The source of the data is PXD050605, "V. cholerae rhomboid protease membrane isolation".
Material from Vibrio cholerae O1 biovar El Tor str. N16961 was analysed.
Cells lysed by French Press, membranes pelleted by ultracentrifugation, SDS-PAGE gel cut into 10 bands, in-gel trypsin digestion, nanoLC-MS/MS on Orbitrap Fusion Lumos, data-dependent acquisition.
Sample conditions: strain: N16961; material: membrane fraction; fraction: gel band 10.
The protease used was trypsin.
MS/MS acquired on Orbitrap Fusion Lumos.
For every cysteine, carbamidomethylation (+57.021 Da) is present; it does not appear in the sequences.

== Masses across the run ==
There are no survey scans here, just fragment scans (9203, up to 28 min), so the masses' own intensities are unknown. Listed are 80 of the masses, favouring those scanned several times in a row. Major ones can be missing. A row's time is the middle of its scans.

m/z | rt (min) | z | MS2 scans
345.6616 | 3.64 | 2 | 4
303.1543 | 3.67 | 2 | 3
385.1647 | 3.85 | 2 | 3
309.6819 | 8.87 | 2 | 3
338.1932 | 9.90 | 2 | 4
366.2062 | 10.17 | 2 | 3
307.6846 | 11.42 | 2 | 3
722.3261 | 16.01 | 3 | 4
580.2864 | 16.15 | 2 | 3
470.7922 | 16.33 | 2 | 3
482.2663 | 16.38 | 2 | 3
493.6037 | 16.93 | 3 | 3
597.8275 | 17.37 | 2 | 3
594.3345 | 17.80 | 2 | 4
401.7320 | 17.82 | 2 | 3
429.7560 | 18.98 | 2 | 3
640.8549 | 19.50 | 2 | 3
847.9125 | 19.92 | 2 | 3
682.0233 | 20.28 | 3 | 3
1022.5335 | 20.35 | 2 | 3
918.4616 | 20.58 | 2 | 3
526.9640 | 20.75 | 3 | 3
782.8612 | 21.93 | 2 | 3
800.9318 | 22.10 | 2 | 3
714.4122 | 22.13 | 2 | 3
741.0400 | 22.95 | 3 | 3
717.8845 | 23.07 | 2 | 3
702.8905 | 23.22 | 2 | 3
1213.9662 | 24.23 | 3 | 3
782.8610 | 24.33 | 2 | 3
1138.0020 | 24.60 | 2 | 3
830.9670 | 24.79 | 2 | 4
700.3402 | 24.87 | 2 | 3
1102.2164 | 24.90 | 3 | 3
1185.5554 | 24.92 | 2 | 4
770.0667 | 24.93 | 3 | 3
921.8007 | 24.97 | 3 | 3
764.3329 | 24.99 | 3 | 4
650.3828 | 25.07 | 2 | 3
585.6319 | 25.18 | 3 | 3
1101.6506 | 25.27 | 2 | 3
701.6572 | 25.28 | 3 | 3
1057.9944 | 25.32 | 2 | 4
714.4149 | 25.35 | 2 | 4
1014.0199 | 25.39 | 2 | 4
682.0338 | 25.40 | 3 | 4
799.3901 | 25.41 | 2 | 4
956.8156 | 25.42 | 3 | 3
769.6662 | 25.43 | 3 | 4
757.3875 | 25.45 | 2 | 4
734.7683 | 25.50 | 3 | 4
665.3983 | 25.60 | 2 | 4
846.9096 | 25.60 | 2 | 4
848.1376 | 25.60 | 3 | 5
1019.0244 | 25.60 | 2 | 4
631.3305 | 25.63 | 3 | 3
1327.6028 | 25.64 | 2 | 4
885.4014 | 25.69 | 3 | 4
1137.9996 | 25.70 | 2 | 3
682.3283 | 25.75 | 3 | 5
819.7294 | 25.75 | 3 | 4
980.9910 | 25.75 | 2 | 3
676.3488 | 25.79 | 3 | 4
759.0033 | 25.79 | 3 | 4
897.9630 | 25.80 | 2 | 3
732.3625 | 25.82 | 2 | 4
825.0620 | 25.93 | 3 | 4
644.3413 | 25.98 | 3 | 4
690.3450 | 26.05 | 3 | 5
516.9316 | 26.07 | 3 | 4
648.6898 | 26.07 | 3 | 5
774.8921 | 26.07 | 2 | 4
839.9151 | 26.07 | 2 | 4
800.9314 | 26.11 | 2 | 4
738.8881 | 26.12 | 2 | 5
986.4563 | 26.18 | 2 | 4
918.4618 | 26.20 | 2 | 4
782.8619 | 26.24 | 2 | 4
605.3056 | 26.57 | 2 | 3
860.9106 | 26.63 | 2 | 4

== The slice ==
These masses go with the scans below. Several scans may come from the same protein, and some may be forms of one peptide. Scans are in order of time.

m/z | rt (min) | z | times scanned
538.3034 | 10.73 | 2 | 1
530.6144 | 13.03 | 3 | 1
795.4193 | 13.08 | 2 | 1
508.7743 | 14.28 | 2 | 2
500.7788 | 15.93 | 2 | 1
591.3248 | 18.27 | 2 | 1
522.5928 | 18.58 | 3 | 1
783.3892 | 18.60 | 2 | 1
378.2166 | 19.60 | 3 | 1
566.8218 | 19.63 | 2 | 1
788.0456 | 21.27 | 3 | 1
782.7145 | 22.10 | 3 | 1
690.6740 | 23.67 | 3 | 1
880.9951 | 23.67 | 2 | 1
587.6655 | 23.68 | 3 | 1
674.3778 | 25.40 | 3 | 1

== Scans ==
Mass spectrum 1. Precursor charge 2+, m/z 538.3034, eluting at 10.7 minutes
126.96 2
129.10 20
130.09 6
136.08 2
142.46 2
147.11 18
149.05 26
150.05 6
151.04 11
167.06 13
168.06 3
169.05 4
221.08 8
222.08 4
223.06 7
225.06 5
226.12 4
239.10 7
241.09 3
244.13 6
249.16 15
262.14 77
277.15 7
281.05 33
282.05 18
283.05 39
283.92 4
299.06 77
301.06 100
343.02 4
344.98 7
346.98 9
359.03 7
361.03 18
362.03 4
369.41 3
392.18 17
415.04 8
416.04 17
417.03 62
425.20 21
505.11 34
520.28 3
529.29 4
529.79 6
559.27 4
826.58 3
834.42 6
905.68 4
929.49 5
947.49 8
Peptide call: KLESEKVDK, secure
Source protein: Acyl protein synthase/acyl-CoA reductase RfbN (VC_0251, Q9KV99)
Peak labels:
129.10: y1-H2O
130.09: y1-NH3
147.11: y1
244.13: y2-H2O
262.14: y2
529.29: prec-H2O 2+
529.79: prec-NH3 2+
834.42: y7
929.49: b8
947.49: y8

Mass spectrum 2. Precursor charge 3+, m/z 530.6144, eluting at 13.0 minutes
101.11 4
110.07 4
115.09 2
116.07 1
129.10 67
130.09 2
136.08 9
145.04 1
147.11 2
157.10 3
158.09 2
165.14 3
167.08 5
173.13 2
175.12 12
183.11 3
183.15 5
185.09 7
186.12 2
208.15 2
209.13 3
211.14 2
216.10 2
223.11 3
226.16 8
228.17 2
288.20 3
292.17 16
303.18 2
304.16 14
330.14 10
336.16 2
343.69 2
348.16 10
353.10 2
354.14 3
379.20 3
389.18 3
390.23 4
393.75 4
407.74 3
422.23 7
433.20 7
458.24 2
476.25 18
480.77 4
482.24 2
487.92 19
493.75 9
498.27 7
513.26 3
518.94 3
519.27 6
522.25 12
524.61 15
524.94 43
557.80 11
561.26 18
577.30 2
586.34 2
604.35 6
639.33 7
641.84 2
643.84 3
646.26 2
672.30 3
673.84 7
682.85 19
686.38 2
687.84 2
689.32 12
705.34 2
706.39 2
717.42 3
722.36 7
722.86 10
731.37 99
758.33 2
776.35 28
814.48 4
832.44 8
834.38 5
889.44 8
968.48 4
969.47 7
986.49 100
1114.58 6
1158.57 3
Peptide call: KPSYKPLSQQEER, secure
Source protein: Acyl protein synthase/acyl-CoA reductase RfbN (VC_0251, Q9KV99)
Peak labels:
101.11: a1
136.08: imm Y
157.10: b3 2+
158.09: y1-NH3
167.08: internal PS-H2O
175.12: y1
183.15: internal PL-CO
185.09: internal PS
208.15: b2-H2O
209.13: b2-NH3
211.14: internal PL
216.10: internal SQ
226.16: b2
292.17: internal YK
304.16: y2
330.14: internal PSY-H2O
348.16: internal PSY
379.20: internal SYK
407.74: b7 2+
433.20: y3
458.24: b4-H2O
476.25: b4
487.92: y12 3+
493.75: y8 2+
524.61: prec-H2O 3+
524.94: prec-NH3 3+
557.80: y9 2+
561.26: y4
586.34: b5-H2O
604.35: b5
639.33: y10 2+
643.84: b11 2+
672.30: y5-NH3
673.84: y11-H2O 2+
682.85: y11 2+
689.32: y5
722.36: y12-H2O 2+
722.86: y12-NH3 2+
731.37: y12 2+
776.35: y6
814.48: b7
889.44: y7
968.48: y8-H2O
969.47: y8-NH3
986.49: y8
1114.58: y9

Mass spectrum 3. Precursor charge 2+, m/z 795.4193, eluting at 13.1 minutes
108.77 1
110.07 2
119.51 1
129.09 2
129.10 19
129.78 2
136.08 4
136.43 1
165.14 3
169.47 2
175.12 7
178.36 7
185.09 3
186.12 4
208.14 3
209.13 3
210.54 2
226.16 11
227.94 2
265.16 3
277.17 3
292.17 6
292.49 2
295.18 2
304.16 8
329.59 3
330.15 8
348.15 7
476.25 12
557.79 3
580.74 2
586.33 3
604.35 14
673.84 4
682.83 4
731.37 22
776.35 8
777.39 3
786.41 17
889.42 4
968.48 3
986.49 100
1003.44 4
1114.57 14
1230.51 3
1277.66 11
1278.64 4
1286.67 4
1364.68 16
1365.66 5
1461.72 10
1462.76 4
Same neutral mass as scan 2, at another charge and at about the same time. Recurring here: that scan's b5, y1, y2, y6, y8, y9, y9 2+ and y12 2+.
Peptide call: KPSYKPLSQQEER, secure
Source protein: Acyl protein synthase/acyl-CoA reductase RfbN (VC_0251, Q9KV99)
Peak labels:
136.08: imm Y
175.12: y1
185.09: internal PS
208.14: b2-H2O
209.13: b2-NH3
226.16: b2
292.17: internal YK
295.18: b3-H2O
304.16: y2
330.15: internal PSY-H2O
348.15: internal PSY
476.25: b4
557.79: y9 2+
586.33: b5-H2O
604.35: b5
673.84: y11-H2O 2+
731.37: y12 2+
776.35: y6
786.41: prec-H2O 2+
968.48: y8-H2O
986.49: y8
1114.57: y9
1277.66: y10
1286.67: b11
1364.68: y11
1461.72: y12

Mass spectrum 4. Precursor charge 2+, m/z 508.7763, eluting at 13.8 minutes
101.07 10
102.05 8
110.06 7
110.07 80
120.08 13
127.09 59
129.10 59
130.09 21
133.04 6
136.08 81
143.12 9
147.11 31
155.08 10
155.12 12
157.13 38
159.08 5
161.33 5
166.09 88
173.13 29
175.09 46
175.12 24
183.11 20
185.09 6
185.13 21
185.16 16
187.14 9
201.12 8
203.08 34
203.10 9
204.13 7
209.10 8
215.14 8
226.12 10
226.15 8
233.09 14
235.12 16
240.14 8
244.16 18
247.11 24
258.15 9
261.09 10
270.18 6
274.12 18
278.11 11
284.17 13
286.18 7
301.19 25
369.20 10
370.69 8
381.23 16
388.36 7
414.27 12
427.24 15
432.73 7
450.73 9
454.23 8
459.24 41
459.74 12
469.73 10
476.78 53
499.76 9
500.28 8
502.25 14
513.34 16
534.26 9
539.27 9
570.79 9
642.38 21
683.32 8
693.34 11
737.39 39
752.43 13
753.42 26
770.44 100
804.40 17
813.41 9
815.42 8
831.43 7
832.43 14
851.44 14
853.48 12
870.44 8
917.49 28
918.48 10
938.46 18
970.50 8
Peptide call: VM(ox)QEVLGPK, secure
Source protein: Acyl protein synthase/acyl-CoA reductase RfbN (VC_0251, Q9KV99)
Peak labels:
101.07: imm Q
102.05: imm E
129.10: y1-H2O
130.09: y1-NH3
147.11: y1
183.11: b2-CH4SO
244.16: y2
247.11: b2
270.18: internal VLG
301.19: y3
414.27: y4
427.24: y8-CH4SO 2+
450.73: y8-NH3 2+
459.24: y8 2+
476.78: prec-CH4SO 2+
513.34: y5
642.38: y6
752.43: y7-H2O
753.42: y7-NH3
770.44: y7
853.48: y8-CH4SO
870.44: b8

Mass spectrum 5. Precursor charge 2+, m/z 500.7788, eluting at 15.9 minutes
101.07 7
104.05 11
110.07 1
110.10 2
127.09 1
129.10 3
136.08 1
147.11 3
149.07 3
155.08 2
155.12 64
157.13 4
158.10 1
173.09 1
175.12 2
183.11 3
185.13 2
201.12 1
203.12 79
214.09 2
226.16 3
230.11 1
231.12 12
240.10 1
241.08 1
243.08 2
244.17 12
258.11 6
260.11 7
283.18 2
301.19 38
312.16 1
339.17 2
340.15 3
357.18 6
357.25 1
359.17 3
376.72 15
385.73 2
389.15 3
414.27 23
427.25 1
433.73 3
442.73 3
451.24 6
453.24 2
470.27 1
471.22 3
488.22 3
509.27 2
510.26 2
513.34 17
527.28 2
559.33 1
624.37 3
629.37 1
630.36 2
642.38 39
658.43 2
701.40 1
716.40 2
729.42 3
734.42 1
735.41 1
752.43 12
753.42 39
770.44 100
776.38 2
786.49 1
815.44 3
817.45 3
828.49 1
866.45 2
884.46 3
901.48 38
Against scan 4, the neutral mass is about 16.00 Da lighter. Recurring here: scan 4's y1, y2, y3, y4, y5, y6 and y7. Moved by the same mass, divided by the ion's charge: scan 4's b2 to 231.12, y8 2+ to 451.24.
Peptide call: VMQEVLGPK, secure
Source protein: Acyl protein synthase/acyl-CoA reductase RfbN (VC_0251, Q9KV99)
Peak labels:
101.07: imm Q
104.05: imm M
127.09: internal GP-CO
129.10: y1-H2O
147.11: y1
155.08: internal GP
203.12: a2
226.16: y2-H2O
230.11: internal QE-CO
231.12: b2
240.10: internal QE-H2O
244.17: y2
258.11: internal QE
260.11: internal MQ
283.18: y3-H2O
301.19: y3
339.17: internal QEV-H2O
357.18: internal QEV
359.17: b3
376.72: y7-H2O 2+
385.73: y7 2+
389.15: internal MQE
414.27: y4
442.73: y8-NH3 2+
451.24: y8 2+
470.27: internal QEVL
488.22: b4
513.34: y5
624.37: y6-H2O
642.38: y6
752.43: y7-H2O
753.42: y7-NH3
770.44: y7
884.46: y8-NH3
901.48: y8

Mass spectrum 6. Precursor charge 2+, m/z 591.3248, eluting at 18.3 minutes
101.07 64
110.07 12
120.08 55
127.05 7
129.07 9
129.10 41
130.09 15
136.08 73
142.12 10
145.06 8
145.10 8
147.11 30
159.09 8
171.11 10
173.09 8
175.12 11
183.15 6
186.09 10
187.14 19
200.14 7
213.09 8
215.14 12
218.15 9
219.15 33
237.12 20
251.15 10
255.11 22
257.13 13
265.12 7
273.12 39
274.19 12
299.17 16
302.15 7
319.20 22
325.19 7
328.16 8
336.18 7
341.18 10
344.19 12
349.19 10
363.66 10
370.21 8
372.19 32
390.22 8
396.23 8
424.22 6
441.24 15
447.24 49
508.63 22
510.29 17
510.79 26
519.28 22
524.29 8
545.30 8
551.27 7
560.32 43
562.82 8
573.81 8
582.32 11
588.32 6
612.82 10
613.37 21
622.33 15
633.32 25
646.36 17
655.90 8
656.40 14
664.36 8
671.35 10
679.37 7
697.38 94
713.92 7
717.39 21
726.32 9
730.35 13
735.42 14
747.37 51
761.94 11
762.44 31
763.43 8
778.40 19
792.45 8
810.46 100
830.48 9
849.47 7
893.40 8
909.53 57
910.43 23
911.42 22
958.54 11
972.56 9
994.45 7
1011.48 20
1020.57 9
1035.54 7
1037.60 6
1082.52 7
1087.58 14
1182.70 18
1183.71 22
Peptide call: GSQVIHIGGWK, secure
Source protein: Acyl protein synthase/acyl-CoA reductase RfbN (VC_0251, Q9KV99)
Peak labels:
101.07: imm Q
110.07: imm H
127.05: b2-H2O
129.10: y1-H2O
130.09: y1-NH3
145.06: b2
147.11: y1
159.09: imm W
255.11: b3-H2O
273.12: b3
344.19: a4
349.19: y6 2+
372.19: b4
390.22: y3
447.24: y4
510.79: y9-NH3 2+
560.32: y5
562.82: y10 2+
582.32: prec-H2O 2+
622.33: b6
697.38: y6
735.42: b7
810.46: y7
849.47: b9
909.53: y8
1020.57: y9-NH3
1035.54: b10
1037.60: y9
Probable second peptide in the scan: LGQAAFTATYNNAETAK (3+), giving b2 171.11, y2 218.15, b3 299.17, y3 319.20, b4 370.21, b5 441.24, y5 519.28, b6 588.32, y6 633.32, y7 747.37, y8 910.43, y9 1011.48, y10 1082.52

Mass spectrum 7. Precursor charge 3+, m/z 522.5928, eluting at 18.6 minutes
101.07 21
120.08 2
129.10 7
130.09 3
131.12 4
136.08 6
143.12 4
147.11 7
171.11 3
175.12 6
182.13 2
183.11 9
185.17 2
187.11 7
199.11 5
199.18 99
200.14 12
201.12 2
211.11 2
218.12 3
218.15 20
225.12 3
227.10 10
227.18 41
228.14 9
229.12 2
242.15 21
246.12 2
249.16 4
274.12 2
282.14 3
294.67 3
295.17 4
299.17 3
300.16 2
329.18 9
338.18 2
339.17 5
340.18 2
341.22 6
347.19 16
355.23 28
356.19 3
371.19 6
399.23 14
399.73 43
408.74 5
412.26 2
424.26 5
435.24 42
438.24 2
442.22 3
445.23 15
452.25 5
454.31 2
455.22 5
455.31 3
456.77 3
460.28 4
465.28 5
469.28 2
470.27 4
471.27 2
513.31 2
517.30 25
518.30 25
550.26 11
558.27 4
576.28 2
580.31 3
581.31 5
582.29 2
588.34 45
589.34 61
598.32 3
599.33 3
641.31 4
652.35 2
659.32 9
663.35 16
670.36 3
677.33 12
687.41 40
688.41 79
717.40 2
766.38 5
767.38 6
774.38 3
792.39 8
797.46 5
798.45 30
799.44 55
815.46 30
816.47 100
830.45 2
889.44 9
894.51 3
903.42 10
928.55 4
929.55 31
Peptide call: KSWSSTPELDPYR, probable
Source protein: Acyl protein synthase/acyl-CoA reductase RfbN (VC_0251, Q9KV99)
Peak labels:
136.08: imm Y
175.12: y1
199.11: b2-NH3
218.12: y3 2+
338.18: y2
339.17: b6 2+
435.24: y3
445.23: y7 2+
550.26: y4
558.27: b5-H2O
576.28: b5
659.32: b6-H2O
663.35: y5
677.33: b6
774.38: b7
792.39: y6
889.44: y7
903.42: b8
Probable second peptide in the scan: ILQVAGIEAK (2+), giving y1 147.11, y2 218.15, b2 227.18, y3 347.19, b3 355.23, y4 460.28, y5 517.30, y6 588.34, y7 687.41, y8 815.46, y9 928.55

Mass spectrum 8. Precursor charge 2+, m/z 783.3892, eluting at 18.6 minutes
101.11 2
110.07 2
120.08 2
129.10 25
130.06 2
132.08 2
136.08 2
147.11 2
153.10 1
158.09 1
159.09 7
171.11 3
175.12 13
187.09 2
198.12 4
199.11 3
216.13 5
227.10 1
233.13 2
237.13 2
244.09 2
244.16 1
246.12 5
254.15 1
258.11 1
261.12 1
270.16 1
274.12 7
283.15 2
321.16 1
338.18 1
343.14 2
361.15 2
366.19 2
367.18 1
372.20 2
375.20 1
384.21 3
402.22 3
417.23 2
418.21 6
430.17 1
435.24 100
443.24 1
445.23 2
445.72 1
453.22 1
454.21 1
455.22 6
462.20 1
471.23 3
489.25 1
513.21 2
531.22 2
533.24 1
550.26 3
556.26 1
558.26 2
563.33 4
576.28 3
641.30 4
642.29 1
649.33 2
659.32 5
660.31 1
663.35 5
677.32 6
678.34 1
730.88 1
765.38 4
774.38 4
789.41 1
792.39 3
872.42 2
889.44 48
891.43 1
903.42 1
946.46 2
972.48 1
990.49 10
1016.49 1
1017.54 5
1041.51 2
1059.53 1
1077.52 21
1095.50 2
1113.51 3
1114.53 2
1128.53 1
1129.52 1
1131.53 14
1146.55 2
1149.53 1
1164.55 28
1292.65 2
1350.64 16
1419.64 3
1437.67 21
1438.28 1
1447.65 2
Same neutral mass as scan 7, at another charge and at about the same time. The peaks in common include scan 7's y1, y2, y3, y4, y5, y6, y7 and y7 2+.
Peptide call: KSWSSTPELDPYR, probable
Source protein: Acyl protein synthase/acyl-CoA reductase RfbN (VC_0251, Q9KV99)
Peak labels:
101.11: a1
136.08: imm Y
158.09: y1-NH3
159.09: imm W
175.12: y1
198.12: b2-H2O
199.11: b2-NH3
216.13: b2
227.10: internal PE
233.13: internal PY-CO
246.12: internal SW-CO
261.12: internal PY
274.12: internal SW
321.16: y2-NH3
338.18: y2
343.14: internal SWS-H2O
361.15: internal SWS
384.21: b3-H2O
402.22: b3
417.23: y3-H2O
418.21: y3-NH3
435.24: y3
445.23: y7 2+
455.22: internal PELD
462.20: internal WSST
471.23: b4-H2O
489.25: b4
533.24: y4-NH3
550.26: y4
558.26: b5-H2O
576.28: b5
649.33: a6
659.32: b6-H2O
663.35: y5
677.32: b6
774.38: b7
792.39: y6
872.42: y7-NH3
889.44: y7
903.42: b8
972.48: y8-H2O
990.49: y8
1077.52: y9
1131.53: b10
1146.55: y10-H2O
1164.55: y10
1350.64: y11
1419.64: y12-H2O
1437.67: y12

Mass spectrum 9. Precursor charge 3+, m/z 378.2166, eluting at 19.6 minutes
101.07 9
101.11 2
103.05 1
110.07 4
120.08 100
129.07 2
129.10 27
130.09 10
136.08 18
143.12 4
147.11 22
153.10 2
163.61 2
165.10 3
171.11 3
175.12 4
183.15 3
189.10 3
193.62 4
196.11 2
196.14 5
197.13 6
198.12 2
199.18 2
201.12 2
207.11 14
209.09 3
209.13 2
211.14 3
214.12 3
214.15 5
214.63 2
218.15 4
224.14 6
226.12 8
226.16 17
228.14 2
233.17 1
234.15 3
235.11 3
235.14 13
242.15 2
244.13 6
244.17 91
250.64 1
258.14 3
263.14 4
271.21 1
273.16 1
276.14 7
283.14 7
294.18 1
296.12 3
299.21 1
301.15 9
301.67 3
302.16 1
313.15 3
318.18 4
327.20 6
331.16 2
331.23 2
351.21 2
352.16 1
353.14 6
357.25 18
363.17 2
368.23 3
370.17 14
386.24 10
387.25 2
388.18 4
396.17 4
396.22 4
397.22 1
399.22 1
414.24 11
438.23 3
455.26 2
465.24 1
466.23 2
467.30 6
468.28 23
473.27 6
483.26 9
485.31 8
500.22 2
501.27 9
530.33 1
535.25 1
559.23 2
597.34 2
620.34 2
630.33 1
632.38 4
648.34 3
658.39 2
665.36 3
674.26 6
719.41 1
Peptide call: DKGISFQLPK, secure
Source protein: Acyl protein synthase/acyl-CoA reductase RfbN (VC_0251, Q9KV99)
Peak labels:
101.07: imm Q
101.11: imm K
120.08: imm F
129.10: y1-H2O
130.09: y1-NH3
143.12: internal GI-CO
147.11: y1
171.11: internal GI
183.15: internal LP-CO
201.12: internal IS
207.11: internal SF-CO
211.14: internal LP
214.15: internal QL-CO
226.12: b2-H2O
226.16: y2-H2O
235.11: internal SF
242.15: internal QL
244.13: b2
244.17: y2
258.14: internal GIS
273.16: a3
276.14: internal FQ
283.14: b3-H2O
299.21: internal KGI
301.15: b3
351.21: y6-H2O 2+
357.25: y3
363.17: internal SFQ
386.24: a4
396.22: b4-H2O
414.24: b4
467.30: y4-H2O
468.28: y4-NH3
473.27: a5
483.26: b5-H2O
485.31: y4
501.27: b5
620.34: a6
630.33: b6-H2O
632.38: y5
648.34: b6
719.41: y6

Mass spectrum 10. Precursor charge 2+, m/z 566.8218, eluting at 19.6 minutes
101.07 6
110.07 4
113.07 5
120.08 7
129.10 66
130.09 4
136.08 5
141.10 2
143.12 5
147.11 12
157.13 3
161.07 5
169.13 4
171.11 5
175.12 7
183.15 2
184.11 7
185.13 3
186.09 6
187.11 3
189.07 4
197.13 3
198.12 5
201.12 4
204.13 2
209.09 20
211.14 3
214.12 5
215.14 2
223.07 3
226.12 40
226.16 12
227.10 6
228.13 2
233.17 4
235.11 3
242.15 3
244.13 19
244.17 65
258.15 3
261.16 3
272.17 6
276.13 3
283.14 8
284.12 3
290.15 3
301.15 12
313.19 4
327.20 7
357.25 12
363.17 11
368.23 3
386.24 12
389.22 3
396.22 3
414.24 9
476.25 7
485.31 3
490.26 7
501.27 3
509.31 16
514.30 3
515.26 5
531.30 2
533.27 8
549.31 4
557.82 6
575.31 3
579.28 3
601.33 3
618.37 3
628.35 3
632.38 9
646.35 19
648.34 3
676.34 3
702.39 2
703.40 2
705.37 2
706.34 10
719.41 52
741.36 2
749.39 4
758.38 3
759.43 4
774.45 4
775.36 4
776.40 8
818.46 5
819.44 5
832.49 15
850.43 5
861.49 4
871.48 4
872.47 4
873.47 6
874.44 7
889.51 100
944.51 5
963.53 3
Same neutral mass as scan 9, in a different charge state and at about the same time. Recurring here: scan 9's b5, b6, y1, y2, y3, y4, y5 and y6.
Peptide call: DKGISFQLPK, secure
Source protein: Acyl protein synthase/acyl-CoA reductase RfbN (VC_0251, Q9KV99)
Peak labels:
101.07: imm Q
120.08: imm F
129.10: y1-H2O
130.09: y1-NH3
147.11: y1
183.15: internal LP-CO
201.12: internal IS
211.14: internal LP
226.12: b2-H2O
226.16: y2-H2O
227.10: b2-NH3
235.11: internal SF
242.15: internal QL
244.13: b2
244.17: y2
258.15: internal GIS
283.14: b3-H2O
284.12: b3-NH3
301.15: b3
357.25: y3
363.17: internal SFQ
386.24: a4
389.22: internal FQL
396.22: b4-H2O
414.24: b4
476.25: internal ISFQ
485.31: y4
501.27: b5
509.31: y9 2+
557.82: prec-H2O 2+
632.38: y5
648.34: b6
702.39: y6-NH3
719.41: y6
758.38: b7-H2O
776.40: b7
832.49: y7
889.51: y8
Probable second peptide in the scan: VALTGLTMAEK (2+), giving b2 171.11, y5 579.28, y7 749.39, y8 850.43, y9 963.53

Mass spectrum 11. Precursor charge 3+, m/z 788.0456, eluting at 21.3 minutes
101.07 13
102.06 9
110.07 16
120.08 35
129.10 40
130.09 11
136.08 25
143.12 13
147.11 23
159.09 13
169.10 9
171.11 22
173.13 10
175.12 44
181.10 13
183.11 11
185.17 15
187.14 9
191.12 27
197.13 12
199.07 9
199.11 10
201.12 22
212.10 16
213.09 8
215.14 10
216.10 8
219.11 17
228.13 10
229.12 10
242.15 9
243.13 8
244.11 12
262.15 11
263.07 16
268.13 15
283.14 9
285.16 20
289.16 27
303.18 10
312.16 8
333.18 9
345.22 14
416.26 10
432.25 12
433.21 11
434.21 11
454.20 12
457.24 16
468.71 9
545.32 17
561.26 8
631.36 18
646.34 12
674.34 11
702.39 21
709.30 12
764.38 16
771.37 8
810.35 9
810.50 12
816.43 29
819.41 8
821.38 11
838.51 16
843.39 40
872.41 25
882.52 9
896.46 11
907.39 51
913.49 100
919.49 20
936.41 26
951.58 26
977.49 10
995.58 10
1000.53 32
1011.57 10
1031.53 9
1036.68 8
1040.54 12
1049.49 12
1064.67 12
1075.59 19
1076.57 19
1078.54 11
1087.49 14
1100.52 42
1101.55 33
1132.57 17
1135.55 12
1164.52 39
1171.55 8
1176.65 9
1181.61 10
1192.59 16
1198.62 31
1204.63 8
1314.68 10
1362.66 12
Peptide call: RPFCIM(ox)DIDPTSPNATNLGAR, secure
Source protein: Acyl protein synthase/acyl-CoA reductase RfbN (VC_0251, Q9KV99)
Peak labels:
120.08: imm F
175.12: y1
242.15: internal LGA
283.14: internal PNA
285.16: internal NLG
303.18: y3
416.26: y4
457.24: y9 2+
468.71: b7 2+
561.26: b4
631.36: y6
674.34: b5
702.39: y7
771.37: y15 2+
816.43: y8
821.38: b6
872.41: b7-CH4SO
896.46: y9-NH3
913.49: y9
936.41: b7
1000.53: y10
1049.49: b8
1100.52: b9-CH4SO
1101.55: y11
1164.52: b9
1181.61: y12-NH3
1198.62: y12
Probable second peptide in the scan: GWQEGVQLM(ox)VVGEK (2+), giving y1 147.11, b2 244.11, y3 333.18, y4 432.25, y8 919.49, y10 1075.59, y11 1204.63

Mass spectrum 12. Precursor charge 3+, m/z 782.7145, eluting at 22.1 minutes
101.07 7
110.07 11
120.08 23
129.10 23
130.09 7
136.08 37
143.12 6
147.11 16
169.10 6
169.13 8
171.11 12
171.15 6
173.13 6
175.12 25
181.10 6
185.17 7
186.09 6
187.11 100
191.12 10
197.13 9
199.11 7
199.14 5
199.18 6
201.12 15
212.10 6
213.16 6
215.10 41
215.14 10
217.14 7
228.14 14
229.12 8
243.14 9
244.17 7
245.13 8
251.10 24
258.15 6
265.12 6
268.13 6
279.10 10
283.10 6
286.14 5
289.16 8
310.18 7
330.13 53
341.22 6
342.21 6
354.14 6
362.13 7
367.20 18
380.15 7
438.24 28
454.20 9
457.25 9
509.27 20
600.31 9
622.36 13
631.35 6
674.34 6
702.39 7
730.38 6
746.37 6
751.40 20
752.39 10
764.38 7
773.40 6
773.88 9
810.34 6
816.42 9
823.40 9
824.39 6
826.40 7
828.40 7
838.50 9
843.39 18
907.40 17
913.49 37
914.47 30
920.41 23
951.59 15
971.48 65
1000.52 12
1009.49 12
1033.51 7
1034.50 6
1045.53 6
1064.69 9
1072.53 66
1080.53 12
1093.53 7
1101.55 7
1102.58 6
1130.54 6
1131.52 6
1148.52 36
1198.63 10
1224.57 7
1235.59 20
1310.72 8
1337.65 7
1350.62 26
Compared with scan 11, this peptide measures about 15.99 Da lighter. Shared peaks include that scan's y6, y7, y8, y9, y9 2+, y10, y11 and y12. Shifted by that mass: scan 11's b7 to 920.41, b8 to 1033.51, b9 to 1148.52.
Peptide call: RPFCIMDIDPTSPNATNLGAR, secure
Source protein: Acyl protein synthase/acyl-CoA reductase RfbN (VC_0251, Q9KV99)
Peak labels:
120.08: imm F
175.12: y1
457.25: y9 2+
631.35: y6
674.34: b5
702.39: y7
816.42: y8
828.40: y16-NH3 2+
913.49: y9
920.41: b7
1000.52: y10
1033.51: b8
1101.55: y11
1148.52: b9
1198.63: y12
Probable second peptide in the scan: DVDYTGYELAAGYK (2+), giving y1 147.11, b2 215.10, y2 310.18, b3 330.13, y3 367.20, y4 438.24, y5 509.27, y7 751.40, y9 971.48, y10 1072.53, y11 1235.59, y12 1350.62

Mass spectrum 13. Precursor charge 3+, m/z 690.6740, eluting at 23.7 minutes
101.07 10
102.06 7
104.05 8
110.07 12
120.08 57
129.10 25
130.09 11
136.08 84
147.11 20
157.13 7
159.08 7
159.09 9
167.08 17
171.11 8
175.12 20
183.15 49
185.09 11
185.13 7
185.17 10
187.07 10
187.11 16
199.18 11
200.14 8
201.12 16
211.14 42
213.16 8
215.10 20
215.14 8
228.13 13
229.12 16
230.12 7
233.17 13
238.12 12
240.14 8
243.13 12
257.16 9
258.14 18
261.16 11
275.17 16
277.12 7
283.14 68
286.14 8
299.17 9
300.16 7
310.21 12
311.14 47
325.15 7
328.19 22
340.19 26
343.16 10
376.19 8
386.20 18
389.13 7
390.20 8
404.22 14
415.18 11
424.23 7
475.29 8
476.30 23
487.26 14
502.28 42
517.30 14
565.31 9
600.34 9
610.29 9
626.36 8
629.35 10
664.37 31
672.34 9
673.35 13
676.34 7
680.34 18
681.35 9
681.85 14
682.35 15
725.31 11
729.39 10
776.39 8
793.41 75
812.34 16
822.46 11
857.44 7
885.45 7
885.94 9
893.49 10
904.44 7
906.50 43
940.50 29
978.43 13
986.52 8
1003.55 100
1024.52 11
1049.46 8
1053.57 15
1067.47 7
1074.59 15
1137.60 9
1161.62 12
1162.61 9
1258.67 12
Peptide call: YFIDADSPSAPLEFLEQK, secure
Source protein: Acyl protein synthase/acyl-CoA reductase RfbN (VC_0251, Q9KV99)
Peak labels:
101.07: imm Q
102.06: imm E
120.08: imm F
129.10: y1-H2O
130.09: y1-NH3
136.08: imm Y
147.11: y1
159.08: internal SA
167.08: internal SP-H2O
183.15: internal PL-CO
185.09: internal SP
187.07: internal DA
201.12: internal ID-CO
211.14: internal PL
215.14: internal LE-CO
229.12: internal ID
233.17: internal FI-CO
243.13: internal LE
257.16: y2-H2O
258.14: y2-NH3
261.16: internal FI
275.17: y2
277.12: internal EF
283.14: a2
300.16: internal IDA
311.14: b2
340.19: internal PLE
343.16: internal SPSA
376.19: internal FID
386.20: y3-H2O
389.13: internal DADS
390.20: internal LEF
404.22: y3
415.18: internal IDAD
424.23: b3
487.26: internal PLEF
502.28: y8 2+
517.30: y4
600.34: internal PLEFL
610.29: b5
664.37: y5
673.35: y12 2+
725.31: b6
729.39: internal PLEFLE
776.39: y6-NH3
793.41: y6
812.34: b7
906.50: y7
978.43: b9-H2O
986.52: y8-NH3
1003.55: y8
1049.46: b10-H2O
1067.47: b10
1074.59: y9
1161.62: y10
1258.67: y11

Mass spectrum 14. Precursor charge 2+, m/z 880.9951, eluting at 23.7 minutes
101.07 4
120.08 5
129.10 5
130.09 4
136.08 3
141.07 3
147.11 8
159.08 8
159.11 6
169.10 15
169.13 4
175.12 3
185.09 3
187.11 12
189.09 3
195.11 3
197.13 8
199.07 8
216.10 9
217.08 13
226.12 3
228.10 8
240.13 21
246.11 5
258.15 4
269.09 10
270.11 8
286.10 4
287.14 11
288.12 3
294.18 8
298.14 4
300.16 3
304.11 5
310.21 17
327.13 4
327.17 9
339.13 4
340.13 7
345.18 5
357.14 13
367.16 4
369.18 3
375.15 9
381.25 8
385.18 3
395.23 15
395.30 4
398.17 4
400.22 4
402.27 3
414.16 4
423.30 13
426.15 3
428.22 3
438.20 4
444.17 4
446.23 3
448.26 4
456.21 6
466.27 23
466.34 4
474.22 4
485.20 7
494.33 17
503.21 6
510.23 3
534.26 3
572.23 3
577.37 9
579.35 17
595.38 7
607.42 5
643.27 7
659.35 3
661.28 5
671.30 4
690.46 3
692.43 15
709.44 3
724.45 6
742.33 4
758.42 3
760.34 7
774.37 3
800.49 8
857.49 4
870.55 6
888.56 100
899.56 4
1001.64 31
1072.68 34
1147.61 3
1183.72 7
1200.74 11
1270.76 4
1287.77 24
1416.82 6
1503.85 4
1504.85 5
Peptide call: VSASESQALPVLLATFK, secure
Source protein: Acyl protein synthase/acyl-CoA reductase RfbN (VC_0251, Q9KV99)
Peak labels:
101.07: imm Q
120.08: imm F
129.10: y1-H2O
130.09: y1-NH3
141.07: internal SA-H2O
147.11: y1
159.08: internal SA
159.11: a2
169.10: b2-H2O
169.13: internal PV-CO
187.11: b2
189.09: internal SE-CO
197.13: internal PV
199.07: internal SE-H2O
216.10: internal SQ
217.08: internal SE
228.10: internal SAS-H2O
240.13: b3-H2O
246.11: internal SAS
258.15: b3
286.10: internal SES-H2O
287.14: internal SQA
294.18: y2
304.11: internal SES
310.21: internal LPV
327.17: b4-H2O
345.18: b4
375.15: internal SASE
381.25: internal ALPV
395.23: y3
400.22: internal SQAL
423.30: internal LPVL
446.23: a5
448.26: y4-H2O
456.21: b5-H2O
466.27: y4
474.22: b5
494.33: internal PVLLA
579.35: y5
595.38: internal PVLLAT
671.30: b7-H2O
692.43: y6
760.34: b8
870.55: y8-H2O
888.56: y8
1001.64: y9
1072.68: y10
1183.72: y11-NH3
1200.74: y11
1287.77: y12
1416.82: y13
1503.85: y14
1504.85: y14 13C

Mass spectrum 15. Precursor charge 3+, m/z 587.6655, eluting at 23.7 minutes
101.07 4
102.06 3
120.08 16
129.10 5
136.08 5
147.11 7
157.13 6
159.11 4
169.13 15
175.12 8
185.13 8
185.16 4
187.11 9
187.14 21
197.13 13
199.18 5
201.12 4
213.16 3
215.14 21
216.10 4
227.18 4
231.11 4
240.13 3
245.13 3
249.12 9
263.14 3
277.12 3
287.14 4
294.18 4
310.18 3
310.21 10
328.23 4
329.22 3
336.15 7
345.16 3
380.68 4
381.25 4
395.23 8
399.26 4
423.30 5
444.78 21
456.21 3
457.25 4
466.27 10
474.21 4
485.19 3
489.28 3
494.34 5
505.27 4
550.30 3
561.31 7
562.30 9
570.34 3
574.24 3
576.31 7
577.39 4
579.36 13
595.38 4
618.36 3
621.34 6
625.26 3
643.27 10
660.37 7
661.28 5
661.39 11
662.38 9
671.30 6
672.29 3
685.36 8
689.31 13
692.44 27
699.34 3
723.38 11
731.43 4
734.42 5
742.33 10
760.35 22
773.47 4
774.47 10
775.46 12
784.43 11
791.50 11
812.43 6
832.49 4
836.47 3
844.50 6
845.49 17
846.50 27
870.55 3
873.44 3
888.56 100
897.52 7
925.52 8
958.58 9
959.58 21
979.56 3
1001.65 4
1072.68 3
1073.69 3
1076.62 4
Same neutral mass as scan 14, at another charge and at about the same time. Shared peaks include scan 14's y2, y3, y4, y5, y6, y8, y9 and y10.
Peptide call: VSASESQALPVLLATFK, secure
Source protein: Acyl protein synthase/acyl-CoA reductase RfbN (VC_0251, Q9KV99)
Peak labels:
101.07: imm Q
102.06: imm E
120.08: imm F
129.10: y1-H2O
147.11: y1
159.11: a2
187.11: b2
240.13: b3-H2O
287.14: internal SQA
294.18: y2
310.21: internal LPV
381.25: internal ALPV
395.23: y3
399.26: internal LLAT
423.30: internal LPVL
444.78: y8 2+
456.21: b5-H2O
466.27: y4
494.34: internal PVLLA
579.36: y5
595.38: internal PVLLAT
671.30: b7-H2O
672.29: b7-NH3
689.31: b7
692.44: y6
742.33: b8-H2O
760.35: b8
791.50: y7
870.55: y8-H2O
873.44: b9
888.56: y8
1001.65: y9
1072.68: y10
1073.69: y10 13C

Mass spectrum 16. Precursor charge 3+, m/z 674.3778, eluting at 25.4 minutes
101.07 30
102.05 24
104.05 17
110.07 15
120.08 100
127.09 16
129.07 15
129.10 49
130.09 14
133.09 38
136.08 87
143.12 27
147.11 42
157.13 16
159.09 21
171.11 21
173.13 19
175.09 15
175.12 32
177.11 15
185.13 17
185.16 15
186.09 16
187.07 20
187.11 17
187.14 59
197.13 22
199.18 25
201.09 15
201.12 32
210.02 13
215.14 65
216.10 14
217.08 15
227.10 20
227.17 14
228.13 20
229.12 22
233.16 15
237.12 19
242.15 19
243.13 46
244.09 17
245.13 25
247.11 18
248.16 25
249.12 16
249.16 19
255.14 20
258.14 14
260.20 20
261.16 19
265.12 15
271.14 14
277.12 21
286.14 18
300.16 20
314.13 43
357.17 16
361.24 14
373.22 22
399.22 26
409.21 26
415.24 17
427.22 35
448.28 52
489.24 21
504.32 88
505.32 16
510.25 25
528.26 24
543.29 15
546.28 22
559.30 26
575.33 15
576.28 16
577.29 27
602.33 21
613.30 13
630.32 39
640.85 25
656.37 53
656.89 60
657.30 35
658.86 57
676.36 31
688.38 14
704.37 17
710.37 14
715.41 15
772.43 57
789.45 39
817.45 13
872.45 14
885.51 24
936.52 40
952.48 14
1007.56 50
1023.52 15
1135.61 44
Peptide call: WLANQPLEAILGLINEAR, probable
Source protein: Acyl protein synthase/acyl-CoA reductase RfbN (VC_0251, Q9KV99)
Peak labels:
101.07: imm Q
102.05: imm E
159.09: imm W
175.12: y1
245.13: y4 2+
489.24: y4
602.33: y5
613.30: b5
710.37: b6
715.41: y6
772.43: y7
817.45: y15-NH3 2+
885.51: y8
952.48: b8
1023.52: b9

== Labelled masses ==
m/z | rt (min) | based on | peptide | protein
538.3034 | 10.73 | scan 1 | KLESEKVDK | Acyl protein synthase/acyl-CoA reductase RfbN (Q9KV99)
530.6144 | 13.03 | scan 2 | KPSYKPLSQQEER | Acyl protein synthase/acyl-CoA reductase RfbN (Q9KV99)
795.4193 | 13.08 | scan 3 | KPSYKPLSQQEER | Acyl protein synthase/acyl-CoA reductase RfbN (Q9KV99)
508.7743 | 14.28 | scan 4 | VM(ox)QEVLGPK | Acyl protein synthase/acyl-CoA reductase RfbN (Q9KV99)
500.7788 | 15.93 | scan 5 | VMQEVLGPK | Acyl protein synthase/acyl-CoA reductase RfbN (Q9KV99)
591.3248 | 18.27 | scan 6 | GSQVIHIGGWK | Acyl protein synthase/acyl-CoA reductase RfbN (Q9KV99)
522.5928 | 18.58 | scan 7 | KSWSSTPELDPYR | Acyl protein synthase/acyl-CoA reductase RfbN (Q9KV99)
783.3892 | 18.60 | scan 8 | KSWSSTPELDPYR | Acyl protein synthase/acyl-CoA reductase RfbN (Q9KV99)
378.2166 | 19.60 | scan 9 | DKGISFQLPK | Acyl protein synthase/acyl-CoA reductase RfbN (Q9KV99)
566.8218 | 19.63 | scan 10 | DKGISFQLPK | Acyl protein synthase/acyl-CoA reductase RfbN (Q9KV99)
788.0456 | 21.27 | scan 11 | RPFCIM(ox)DIDPTSPNATNLGAR | Acyl protein synthase/acyl-CoA reductase RfbN (Q9KV99)
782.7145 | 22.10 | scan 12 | RPFCIMDIDPTSPNATNLGAR | Acyl protein synthase/acyl-CoA reductase RfbN (Q9KV99)
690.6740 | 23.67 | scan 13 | YFIDADSPSAPLEFLEQK | Acyl protein synthase/acyl-CoA reductase RfbN (Q9KV99)
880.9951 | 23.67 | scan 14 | VSASESQALPVLLATFK | Acyl protein synthase/acyl-CoA reductase RfbN (Q9KV99)
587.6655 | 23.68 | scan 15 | VSASESQALPVLLATFK | Acyl protein synthase/acyl-CoA reductase RfbN (Q9KV99)
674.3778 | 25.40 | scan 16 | WLANQPLEAILGLINEAR | Acyl protein synthase/acyl-CoA reductase RfbN (Q9KV99)

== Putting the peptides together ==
- Scans 1, 2, 3, 4, 5, 6, 7, 8, 9, 10, 11, 12, 13, 14, 15 and 16: 10 peptides of Acyl protein synthase/acyl-CoA reductase RfbN (VC_0251, Q9KV99). These scans cover residues 123-131, 133-153, 169-186, 219-248, 377-389, 422-452 and 535-551 of its 825 residues.